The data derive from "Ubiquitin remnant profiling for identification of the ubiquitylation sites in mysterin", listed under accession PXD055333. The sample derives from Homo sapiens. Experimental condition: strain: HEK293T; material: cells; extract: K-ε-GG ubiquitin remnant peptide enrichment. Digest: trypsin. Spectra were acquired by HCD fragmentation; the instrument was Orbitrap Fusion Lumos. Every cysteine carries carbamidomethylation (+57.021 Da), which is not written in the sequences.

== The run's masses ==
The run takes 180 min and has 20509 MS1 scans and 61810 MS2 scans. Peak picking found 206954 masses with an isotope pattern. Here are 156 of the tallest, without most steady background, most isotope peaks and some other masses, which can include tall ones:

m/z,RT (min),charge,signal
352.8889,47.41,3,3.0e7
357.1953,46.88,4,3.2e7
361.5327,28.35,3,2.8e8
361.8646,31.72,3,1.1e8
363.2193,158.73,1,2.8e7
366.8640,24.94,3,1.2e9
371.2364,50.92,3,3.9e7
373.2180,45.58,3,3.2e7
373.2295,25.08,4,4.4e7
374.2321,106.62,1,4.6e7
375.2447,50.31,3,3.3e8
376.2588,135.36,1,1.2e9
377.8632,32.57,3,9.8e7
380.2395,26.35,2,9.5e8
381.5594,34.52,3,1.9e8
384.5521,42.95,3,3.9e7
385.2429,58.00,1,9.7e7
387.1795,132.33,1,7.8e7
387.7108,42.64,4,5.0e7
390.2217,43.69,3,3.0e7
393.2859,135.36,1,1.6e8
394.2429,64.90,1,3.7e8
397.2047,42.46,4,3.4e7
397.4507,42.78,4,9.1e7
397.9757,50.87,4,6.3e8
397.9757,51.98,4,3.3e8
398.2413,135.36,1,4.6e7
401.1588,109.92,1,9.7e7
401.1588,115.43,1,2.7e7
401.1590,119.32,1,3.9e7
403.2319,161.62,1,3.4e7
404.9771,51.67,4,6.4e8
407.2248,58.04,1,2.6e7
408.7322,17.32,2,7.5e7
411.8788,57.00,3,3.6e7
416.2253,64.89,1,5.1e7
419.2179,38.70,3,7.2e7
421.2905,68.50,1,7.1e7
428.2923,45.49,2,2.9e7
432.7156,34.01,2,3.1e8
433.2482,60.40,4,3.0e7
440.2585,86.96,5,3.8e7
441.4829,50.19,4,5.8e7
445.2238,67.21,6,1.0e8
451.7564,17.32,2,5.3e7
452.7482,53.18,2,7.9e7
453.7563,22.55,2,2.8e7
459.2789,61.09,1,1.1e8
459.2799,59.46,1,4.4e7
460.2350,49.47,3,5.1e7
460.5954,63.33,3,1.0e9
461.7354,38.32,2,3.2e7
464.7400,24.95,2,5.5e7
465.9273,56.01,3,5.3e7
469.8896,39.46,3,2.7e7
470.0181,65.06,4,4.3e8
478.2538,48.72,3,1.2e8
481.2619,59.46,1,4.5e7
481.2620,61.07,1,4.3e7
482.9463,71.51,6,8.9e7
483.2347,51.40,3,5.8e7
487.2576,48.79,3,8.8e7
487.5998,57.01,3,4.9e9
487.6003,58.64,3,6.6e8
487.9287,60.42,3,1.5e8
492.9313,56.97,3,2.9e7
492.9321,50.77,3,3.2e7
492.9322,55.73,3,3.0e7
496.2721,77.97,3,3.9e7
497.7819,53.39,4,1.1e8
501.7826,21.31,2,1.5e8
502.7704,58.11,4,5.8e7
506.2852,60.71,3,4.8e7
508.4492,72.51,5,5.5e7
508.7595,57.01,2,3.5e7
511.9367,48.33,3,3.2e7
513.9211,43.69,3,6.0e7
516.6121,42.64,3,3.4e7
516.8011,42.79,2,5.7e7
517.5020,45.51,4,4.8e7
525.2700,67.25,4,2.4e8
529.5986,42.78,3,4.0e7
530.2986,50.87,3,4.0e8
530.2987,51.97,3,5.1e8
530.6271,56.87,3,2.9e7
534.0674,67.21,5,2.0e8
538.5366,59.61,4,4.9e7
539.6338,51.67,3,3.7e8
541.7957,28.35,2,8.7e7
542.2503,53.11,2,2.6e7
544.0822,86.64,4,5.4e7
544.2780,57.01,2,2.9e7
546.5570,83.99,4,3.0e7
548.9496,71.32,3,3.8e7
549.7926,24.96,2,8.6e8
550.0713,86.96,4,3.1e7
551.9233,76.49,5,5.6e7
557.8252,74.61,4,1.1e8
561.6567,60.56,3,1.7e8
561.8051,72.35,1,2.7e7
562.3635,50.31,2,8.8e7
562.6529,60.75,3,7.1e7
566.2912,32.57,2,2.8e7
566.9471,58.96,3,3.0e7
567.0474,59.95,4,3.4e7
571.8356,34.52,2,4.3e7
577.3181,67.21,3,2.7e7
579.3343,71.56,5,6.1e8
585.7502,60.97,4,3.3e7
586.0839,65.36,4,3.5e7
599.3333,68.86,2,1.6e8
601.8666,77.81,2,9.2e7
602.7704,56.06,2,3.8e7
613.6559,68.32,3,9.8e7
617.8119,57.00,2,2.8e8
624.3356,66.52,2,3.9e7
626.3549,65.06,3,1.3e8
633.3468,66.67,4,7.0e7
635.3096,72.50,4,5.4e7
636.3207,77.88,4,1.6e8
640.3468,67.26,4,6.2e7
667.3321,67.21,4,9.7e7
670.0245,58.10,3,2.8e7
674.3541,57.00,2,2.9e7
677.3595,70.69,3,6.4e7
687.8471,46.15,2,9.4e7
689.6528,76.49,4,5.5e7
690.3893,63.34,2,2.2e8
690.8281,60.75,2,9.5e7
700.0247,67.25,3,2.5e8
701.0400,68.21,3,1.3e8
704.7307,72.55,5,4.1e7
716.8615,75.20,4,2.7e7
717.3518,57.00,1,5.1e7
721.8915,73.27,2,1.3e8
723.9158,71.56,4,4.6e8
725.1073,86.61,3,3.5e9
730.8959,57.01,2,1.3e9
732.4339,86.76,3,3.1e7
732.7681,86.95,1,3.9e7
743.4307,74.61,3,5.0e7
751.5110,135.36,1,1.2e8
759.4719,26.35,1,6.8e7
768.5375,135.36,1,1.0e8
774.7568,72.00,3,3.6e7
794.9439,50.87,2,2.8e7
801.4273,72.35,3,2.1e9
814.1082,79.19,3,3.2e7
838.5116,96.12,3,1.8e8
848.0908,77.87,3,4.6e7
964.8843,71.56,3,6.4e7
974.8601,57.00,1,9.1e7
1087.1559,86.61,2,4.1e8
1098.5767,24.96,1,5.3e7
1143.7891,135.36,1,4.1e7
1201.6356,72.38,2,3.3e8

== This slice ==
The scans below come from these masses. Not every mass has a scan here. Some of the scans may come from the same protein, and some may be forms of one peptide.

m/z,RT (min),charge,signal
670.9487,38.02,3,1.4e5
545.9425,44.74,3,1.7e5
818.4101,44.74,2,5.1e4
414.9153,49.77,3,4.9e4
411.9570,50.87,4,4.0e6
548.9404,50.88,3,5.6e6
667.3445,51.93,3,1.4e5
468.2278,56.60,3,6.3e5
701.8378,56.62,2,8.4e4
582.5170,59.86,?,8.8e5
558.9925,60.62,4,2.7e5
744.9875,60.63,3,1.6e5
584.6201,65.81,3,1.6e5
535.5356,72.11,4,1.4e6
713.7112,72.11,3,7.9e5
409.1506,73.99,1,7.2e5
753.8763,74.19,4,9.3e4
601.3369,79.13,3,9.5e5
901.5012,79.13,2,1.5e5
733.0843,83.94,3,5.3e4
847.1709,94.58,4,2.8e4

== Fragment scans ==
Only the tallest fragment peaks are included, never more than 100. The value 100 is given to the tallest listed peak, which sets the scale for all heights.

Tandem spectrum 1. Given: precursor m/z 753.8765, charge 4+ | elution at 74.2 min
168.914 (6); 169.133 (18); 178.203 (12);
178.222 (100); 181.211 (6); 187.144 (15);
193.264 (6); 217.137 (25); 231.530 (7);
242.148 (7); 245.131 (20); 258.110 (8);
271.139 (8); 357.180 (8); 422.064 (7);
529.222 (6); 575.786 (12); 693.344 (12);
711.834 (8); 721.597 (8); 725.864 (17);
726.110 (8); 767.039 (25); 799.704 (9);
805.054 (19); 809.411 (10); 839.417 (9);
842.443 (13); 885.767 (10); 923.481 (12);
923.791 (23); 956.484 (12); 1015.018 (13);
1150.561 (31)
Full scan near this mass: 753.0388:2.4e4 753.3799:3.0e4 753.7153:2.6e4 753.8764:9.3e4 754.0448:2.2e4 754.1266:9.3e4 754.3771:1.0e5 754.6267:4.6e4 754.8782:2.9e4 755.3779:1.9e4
Peptide call: LMLK[GG]NPENHALCVLN[Deamidated]GHNAFVSGSFK (60%); or LMLK[GG]N[Deamidated]PENHALCVLNGHNAFVSGSFK (10%); or LMLK[GG]NPEN[Deamidated]HALCVLNGHNAFVSGSFK (10%); or anything else (20%)
Protein: General transcription factor 3C polypeptide 3 (GTF3C3, Q9Y5Q9), if the peptide is right
What each peak is under the best match:
- a2, 217.137
- b2, 245.131
- y11++, 575.786
- y21+++, 767.039
- y22+++, 805.054
- b13-NH3++, 809.411
- y8, 842.443
- y23+++, 885.767
- b7-NH3, 923.481
- y9, 956.484
- y11, 1150.561

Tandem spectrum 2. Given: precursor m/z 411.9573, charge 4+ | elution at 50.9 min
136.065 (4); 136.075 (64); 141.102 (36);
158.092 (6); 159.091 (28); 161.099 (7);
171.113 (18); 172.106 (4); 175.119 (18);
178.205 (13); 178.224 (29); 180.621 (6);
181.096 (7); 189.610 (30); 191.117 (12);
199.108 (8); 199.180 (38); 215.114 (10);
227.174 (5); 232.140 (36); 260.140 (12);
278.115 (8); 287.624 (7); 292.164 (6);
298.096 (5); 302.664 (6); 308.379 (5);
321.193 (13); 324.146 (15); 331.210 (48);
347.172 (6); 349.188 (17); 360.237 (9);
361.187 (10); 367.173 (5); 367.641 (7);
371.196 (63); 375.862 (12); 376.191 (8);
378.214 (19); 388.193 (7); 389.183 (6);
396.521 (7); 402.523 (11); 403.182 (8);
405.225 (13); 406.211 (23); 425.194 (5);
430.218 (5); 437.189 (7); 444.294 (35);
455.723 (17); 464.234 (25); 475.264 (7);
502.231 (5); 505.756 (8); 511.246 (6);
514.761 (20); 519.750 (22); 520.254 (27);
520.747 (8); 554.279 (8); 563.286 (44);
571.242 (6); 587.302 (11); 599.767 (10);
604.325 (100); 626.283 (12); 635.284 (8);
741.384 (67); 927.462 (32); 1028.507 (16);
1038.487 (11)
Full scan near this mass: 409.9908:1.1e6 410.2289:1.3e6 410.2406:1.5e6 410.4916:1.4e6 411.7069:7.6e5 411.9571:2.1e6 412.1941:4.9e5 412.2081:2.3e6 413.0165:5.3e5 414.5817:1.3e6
Peptide call: K[GG]YNPTWHCIVGR (99%)
Protein: Dynein light chain 1, cytoplasmic (DYNLL1, P63167) (or a close relative)
What each peak is:
- Y immonium, 136.075
- y1-NH3, 158.092
- W immonium, 159.091
- int PT-CO, 171.113
- y1, 175.119
- int PT-H2O, 181.096
- int PT, 199.108
- y2-NH3, 215.114
- y2, 232.140
- int YN, 278.115
- int HC, 298.096
- y5++, 302.664
- int WH, 324.146
- y3, 331.210
- y6++, 371.196
- y9+++, 375.862
- a2, 378.214
- b2-H2O, 388.193
- b2-NH3, 389.183
- b2, 406.211
- int TWH, 425.194
- y4, 444.294
- y7-NH3++, 455.723
- y7++, 464.234
- y8-H2O++, 505.756
- y8++, 514.761
- b3, 520.254
- y9-H2O++, 554.279
- y9++, 563.286
- y5-NH3, 587.302
- y5, 604.325
- y6, 741.384
- y7, 927.462
- y8, 1028.507

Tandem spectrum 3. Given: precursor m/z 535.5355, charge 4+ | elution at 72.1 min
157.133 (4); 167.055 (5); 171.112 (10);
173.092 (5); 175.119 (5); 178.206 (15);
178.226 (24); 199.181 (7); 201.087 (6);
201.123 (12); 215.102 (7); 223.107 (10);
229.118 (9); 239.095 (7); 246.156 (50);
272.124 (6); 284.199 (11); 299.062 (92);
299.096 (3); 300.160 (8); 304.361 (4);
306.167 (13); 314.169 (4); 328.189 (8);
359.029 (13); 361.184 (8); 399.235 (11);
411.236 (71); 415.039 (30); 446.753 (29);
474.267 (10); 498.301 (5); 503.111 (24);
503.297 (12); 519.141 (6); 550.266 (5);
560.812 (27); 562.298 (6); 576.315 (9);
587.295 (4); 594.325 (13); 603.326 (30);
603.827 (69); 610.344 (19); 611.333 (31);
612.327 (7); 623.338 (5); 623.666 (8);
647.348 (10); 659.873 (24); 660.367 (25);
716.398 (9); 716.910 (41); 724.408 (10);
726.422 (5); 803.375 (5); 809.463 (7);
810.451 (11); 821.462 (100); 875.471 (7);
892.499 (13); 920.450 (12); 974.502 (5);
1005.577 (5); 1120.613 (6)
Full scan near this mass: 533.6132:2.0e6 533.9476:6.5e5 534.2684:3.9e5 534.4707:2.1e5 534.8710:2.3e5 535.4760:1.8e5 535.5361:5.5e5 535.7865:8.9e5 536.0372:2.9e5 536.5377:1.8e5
Peptide call: AAESYGK[GG]VVDLAPLHLDAR (99%)
Protein: General transcription factor 3C polypeptide 3 (GTF3C3, Q9Y5Q9)
What each peak is:
- int AE-CO, 173.092
- y1, 175.119
- int AE, 201.087
- int DL-CO, 201.123
- int VD, 215.102
- int DL, 229.118
- y2, 246.156
- b3, 272.124
- y5++, 306.167
- int VVD, 314.169
- int VDL, 328.189
- y3, 361.184
- int GK[GG]V, 399.235
- y7++, 411.236
- y8++, 446.753
- y4, 474.267
- int GK[GG]VV, 498.301
- y9++, 503.297
- int SYGK[GG], 550.266
- y10++, 560.812
- int YGK[GG]V, 562.298
- int PLHLD, 576.315
- y15+++, 594.325
- y11++, 610.344
- y5, 611.333
- y16+++, 623.338
- int PLHLDA, 647.348
- y12++, 659.873
- y6, 724.408
- b7-H2O, 803.375
- y14++, 809.463
- y7, 821.462
- y8-NH3, 875.471
- y8, 892.499
- b8, 920.450
- b18-NH3++, 974.502
- y9, 1005.577
- y10, 1120.613

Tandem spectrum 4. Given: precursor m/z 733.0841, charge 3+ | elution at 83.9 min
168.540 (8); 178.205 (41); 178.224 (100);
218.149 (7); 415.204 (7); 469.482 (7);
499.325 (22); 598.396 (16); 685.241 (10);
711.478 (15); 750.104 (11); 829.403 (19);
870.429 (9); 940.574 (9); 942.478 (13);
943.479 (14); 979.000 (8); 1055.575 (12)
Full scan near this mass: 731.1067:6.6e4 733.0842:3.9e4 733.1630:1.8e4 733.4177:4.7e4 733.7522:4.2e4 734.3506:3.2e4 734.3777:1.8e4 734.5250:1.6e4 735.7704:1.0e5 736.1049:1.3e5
Peptide call: K[GG]NCVNVLITTTQLVPALAK (90%)
Protein: Protein phosphatase EYA3 (EYA3, Q99504)
What each peak is:
- y2, 218.149
- b6++, 415.204
- y5, 499.325
- y6, 598.396
- y7, 711.478
- b6, 829.403
- y9, 940.574
- b7, 942.478
- b7 isotope, 943.479
- b8, 1055.575

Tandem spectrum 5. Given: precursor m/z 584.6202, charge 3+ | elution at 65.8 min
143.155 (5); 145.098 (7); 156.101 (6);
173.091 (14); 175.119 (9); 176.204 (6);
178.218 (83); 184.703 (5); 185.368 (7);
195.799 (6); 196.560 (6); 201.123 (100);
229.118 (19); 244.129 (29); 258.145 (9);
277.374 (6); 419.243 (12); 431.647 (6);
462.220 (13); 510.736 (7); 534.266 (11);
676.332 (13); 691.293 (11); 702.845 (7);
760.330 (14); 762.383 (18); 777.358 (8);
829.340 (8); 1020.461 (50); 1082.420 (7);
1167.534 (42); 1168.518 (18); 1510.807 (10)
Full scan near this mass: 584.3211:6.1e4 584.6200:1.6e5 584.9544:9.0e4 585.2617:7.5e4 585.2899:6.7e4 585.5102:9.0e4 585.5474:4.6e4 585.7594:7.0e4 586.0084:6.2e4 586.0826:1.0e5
Peptide call: DITAALFSK[GG]NDGEEK (90%)
Protein: WD and tetratricopeptide repeats protein 1 (WDTC1, Q8N5D0)
What each peak is:
- int TA-CO, 145.098
- int TA, 173.091
- a2, 201.123
- b2, 229.118
- int TAA, 244.129
- y2-H2O, 258.145
- y4, 462.220
- y8++, 510.736
- y11++, 676.332
- y6, 691.293
- y12-H2O++, 702.845
- y13++, 762.383
- y8, 1020.461
- y9, 1167.534

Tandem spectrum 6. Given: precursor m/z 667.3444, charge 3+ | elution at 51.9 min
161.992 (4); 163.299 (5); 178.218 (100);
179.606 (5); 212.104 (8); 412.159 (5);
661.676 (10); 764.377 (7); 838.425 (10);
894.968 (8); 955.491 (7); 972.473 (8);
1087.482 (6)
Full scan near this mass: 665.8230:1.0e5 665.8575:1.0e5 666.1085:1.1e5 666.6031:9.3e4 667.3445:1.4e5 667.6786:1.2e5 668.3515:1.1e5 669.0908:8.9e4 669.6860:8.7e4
Peptide call: PNIK[GG]IFSGSSHQDLSQK (55%); or anything else (45%)
Protein: Ribose-phosphate pyrophosphokinase 1 (PRPS1, P60891) (or a close relative), if the peptide is right
What each peak is:
- b2, 212.104
- parent-NH3+++, 661.676
- y14++, 838.425
- y15++, 894.968

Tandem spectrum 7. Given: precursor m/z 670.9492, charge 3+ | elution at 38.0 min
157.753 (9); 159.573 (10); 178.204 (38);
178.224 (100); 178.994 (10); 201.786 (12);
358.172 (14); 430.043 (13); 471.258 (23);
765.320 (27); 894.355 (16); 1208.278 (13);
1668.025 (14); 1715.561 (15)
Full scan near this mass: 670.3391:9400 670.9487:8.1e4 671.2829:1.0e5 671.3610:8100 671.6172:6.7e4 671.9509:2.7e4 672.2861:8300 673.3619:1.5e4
Peptide call: DK[GG]ISDSNDQESANCDAK (90%)
Protein: General transcription factor 3C polypeptide 3 (GTF3C3, Q9Y5Q9)
What each peak is:
- b2, 358.172
- b3, 471.258
- y7, 765.320
- y8, 894.355

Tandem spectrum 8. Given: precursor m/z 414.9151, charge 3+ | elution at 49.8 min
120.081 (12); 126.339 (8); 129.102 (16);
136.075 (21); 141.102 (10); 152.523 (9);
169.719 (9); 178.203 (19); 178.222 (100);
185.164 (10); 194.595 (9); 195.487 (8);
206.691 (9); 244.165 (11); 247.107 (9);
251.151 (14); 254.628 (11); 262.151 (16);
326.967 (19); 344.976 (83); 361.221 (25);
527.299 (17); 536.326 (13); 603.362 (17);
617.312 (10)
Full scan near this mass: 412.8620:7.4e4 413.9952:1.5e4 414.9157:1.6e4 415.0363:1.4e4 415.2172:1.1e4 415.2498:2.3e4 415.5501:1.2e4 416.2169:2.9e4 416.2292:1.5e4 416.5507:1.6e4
Peptide call: HLYLIK[GG]VSR (99%)
Protein: General transcription factor 3C polypeptide 3 (GTF3C3, Q9Y5Q9)
What each peak is:
- Y immonium, 136.075
- b2, 251.151
- y2, 262.151
- y3, 361.221
- b4, 527.299
- y4, 603.362

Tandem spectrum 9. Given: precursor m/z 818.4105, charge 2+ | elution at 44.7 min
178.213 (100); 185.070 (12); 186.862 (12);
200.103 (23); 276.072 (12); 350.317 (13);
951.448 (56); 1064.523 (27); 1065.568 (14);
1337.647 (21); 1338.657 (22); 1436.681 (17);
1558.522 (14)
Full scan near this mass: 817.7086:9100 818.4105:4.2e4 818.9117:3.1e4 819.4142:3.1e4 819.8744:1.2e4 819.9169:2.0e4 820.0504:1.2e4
Peptide call: AQVCLISSSK[GG]SGER (90%)
Protein: General transcription factor 3C polypeptide 3 (GTF3C3, Q9Y5Q9)
What each peak is:
- b2, 200.103
- y8, 951.448
- y9, 1064.523
- y11, 1337.647
- y11 isotope, 1338.657

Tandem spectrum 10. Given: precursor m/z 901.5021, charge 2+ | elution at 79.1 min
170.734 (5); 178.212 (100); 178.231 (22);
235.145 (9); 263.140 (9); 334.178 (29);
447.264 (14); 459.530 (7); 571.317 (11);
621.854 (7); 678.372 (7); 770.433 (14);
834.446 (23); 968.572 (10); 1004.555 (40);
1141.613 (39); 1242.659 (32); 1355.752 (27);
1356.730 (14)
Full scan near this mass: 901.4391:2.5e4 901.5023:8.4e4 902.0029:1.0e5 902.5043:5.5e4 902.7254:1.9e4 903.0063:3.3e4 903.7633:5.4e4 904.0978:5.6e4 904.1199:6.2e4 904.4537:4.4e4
Peptide call: VYAILTHGIFSGPAISR (99%)
Protein: Ribose-phosphate pyrophosphokinase 1 (PRPS1, P60891) (or a close relative)
What each peak is:
- a2, 235.145
- b2, 263.140
- b3, 334.178
- b4, 447.264
- y11++, 571.317
- y13++, 678.372
- y15++, 770.433
- y8, 834.446
- b9, 968.572
- y10, 1004.555
- y11, 1141.613
- y12, 1242.659
- y13, 1355.752
- b13, 1356.730

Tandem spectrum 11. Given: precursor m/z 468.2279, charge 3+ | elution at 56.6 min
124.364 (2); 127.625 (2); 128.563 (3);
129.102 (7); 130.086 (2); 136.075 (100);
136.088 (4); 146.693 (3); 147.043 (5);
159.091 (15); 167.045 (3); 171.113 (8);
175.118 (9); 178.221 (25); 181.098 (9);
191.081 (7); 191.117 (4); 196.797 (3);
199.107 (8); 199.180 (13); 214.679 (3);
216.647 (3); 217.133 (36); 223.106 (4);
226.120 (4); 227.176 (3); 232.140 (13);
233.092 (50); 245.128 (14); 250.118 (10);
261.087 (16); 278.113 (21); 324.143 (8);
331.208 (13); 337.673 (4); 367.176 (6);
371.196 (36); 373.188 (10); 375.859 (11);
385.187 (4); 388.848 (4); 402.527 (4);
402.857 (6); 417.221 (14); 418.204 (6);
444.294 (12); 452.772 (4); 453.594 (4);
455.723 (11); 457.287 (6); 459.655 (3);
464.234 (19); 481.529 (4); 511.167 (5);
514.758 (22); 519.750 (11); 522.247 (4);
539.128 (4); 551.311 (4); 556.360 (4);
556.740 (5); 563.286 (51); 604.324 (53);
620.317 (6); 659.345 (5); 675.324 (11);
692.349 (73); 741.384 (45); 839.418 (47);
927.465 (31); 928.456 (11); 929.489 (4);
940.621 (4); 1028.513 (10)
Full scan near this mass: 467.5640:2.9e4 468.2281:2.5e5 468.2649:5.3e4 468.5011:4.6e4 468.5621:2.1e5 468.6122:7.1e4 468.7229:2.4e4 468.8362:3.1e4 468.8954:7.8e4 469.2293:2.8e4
Relative to scan 2, this peptide measures about 242.14 Da lighter. Shared peaks include scan 2's y6, y6++, y7, y7++, y8, y8++, y9++ and y9+++. Moved by the same mass: that scan's b3 to 278.113 (b2 here).
Peptide call: YNPTWHCIVGR (99%)
Protein: Dynein light chain 1, cytoplasmic (DYNLL1, P63167) (or a close relative)
What each peak is:
- Y immonium, 136.075
- W immonium, 159.091
- int PT-CO, 171.113
- y1, 175.118
- int PT-H2O, 181.098
- int PT, 199.107
- y2, 232.140
- a2, 250.118
- b2-NH3, 261.087
- b2, 278.113
- int WH, 324.143
- y3, 331.208
- int PTW-H2O, 367.176
- y6++, 371.196
- int CIV, 373.188
- y9+++, 375.859
- int PTW, 385.187
- y4, 444.294
- y7-NH3++, 455.723
- y7++, 464.234
- y8++, 514.758
- int PTWH, 522.247
- y9++, 563.286
- y5, 604.324
- y6, 741.384
- y7, 927.465
- y8, 1028.513

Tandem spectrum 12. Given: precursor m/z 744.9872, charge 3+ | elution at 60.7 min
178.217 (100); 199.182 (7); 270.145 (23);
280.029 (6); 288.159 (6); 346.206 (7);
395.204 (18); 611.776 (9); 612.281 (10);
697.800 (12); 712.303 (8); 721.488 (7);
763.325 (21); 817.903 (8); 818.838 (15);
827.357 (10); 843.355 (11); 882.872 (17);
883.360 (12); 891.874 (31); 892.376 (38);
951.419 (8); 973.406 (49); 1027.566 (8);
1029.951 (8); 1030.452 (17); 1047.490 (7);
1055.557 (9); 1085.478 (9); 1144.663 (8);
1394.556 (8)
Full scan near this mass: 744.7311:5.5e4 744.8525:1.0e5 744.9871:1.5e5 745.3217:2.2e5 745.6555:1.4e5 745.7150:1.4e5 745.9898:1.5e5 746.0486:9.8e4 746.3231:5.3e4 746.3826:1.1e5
Peptide call: SSLYEQMGDHK[GG]MAMDGYR (99%)
Protein: General transcription factor 3C polypeptide 3 (GTF3C3, Q9Y5Q9)
What each peak is:
- b3-H2O, 270.145
- b3, 288.159
- y3, 395.204
- y9++, 611.776
- y9++ isotope, 612.281
- y11++, 697.800
- y6, 712.303
- y12++, 763.325
- y13-NH3++, 818.838
- y13++, 827.357
- y7, 843.355
- y14-H2O++, 882.872
- y14-NH3++, 883.360
- y14++, 891.874
- y14++ isotope, 892.376
- y15++, 973.406
- y16++, 1029.951
- y16++ isotope, 1030.452
- y8, 1085.478

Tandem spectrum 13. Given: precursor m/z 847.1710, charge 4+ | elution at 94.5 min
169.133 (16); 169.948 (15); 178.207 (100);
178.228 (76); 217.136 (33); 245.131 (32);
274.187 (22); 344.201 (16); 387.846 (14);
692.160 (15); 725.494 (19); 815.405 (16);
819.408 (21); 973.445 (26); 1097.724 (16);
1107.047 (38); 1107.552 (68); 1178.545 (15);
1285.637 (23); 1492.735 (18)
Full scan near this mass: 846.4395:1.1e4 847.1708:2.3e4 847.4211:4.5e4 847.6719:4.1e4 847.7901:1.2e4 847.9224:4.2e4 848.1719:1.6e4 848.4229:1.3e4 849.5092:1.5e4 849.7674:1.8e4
Peptide call: IMVMENVNK[GG]PQLWNIFNQVTMHSQDVR (60%); or anything else (40%)
Protein: General transcription factor 3C polypeptide 3 (GTF3C3, Q9Y5Q9), if the peptide is right
What each peak is:
- a2, 217.136
- b2, 245.131
- y2, 274.187
- b3, 344.201
- y8, 973.445
- y18++, 1107.047
- y18++ isotope, 1107.552

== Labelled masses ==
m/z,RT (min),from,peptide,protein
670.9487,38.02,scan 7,DK[GG]ISDSNDQESANCDAK,GTF3C3
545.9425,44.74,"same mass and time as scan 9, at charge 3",AQVCLISSSK[GG]SGER,GTF3C3
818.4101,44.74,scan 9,AQVCLISSSK[GG]SGER,GTF3C3
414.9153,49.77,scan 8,HLYLIK[GG]VSR,GTF3C3
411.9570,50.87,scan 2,K[GG]YNPTWHCIVGR,DYNLL1 (or a close relative)
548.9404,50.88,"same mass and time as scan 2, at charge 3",K[GG]YNPTWHCIVGR,DYNLL1 (or a close relative)
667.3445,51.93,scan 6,PNIK[GG]IFSGSSHQDLSQK (uncertain),"PRPS1 (or a close relative), if the peptide is right"
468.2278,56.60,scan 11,YNPTWHCIVGR,DYNLL1 (or a close relative)
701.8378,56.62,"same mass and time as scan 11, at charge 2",YNPTWHCIVGR,DYNLL1 (or a close relative)
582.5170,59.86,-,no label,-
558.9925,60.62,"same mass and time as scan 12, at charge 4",SSLYEQMGDHK[GG]MAMDGYR,GTF3C3
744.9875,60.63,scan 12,SSLYEQMGDHK[GG]MAMDGYR,GTF3C3
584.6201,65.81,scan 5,DITAALFSK[GG]NDGEEK,WDTC1
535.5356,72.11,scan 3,AAESYGK[GG]VVDLAPLHLDAR,GTF3C3
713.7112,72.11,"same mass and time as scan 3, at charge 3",AAESYGK[GG]VVDLAPLHLDAR,GTF3C3
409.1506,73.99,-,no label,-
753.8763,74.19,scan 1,LMLK[GG]NPENHALCVLN[Deamidated]GHNAFVSGSFK (uncertain),"GTF3C3, if the peptide is right"
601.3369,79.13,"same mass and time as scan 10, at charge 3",VYAILTHGIFSGPAISR,PRPS1 (or a close relative)
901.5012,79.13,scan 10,VYAILTHGIFSGPAISR,PRPS1 (or a close relative)
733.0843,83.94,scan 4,K[GG]NCVNVLITTTQLVPALAK,EYA3
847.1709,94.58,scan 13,IMVMENVNK[GG]PQLWNIFNQVTMHSQDVR (uncertain),"GTF3C3, if the peptide is right"

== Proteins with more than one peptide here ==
- Scans 2 and 11: 2 peptides of Dynein light chain 1, cytoplasmic (DYNLL1, P63167). These scans cover residues 49-60 of its 89 residues. Each could also come from a close relative.
- Scans 3, 7, 8, 9 and 12: 5 peptides of General transcription factor 3C polypeptide 3 (GTF3C3, Q9Y5Q9). These scans cover residues 258-275, 475-493 and 571-610 of its 886 residues. Scans 1 and 13 may belong here too.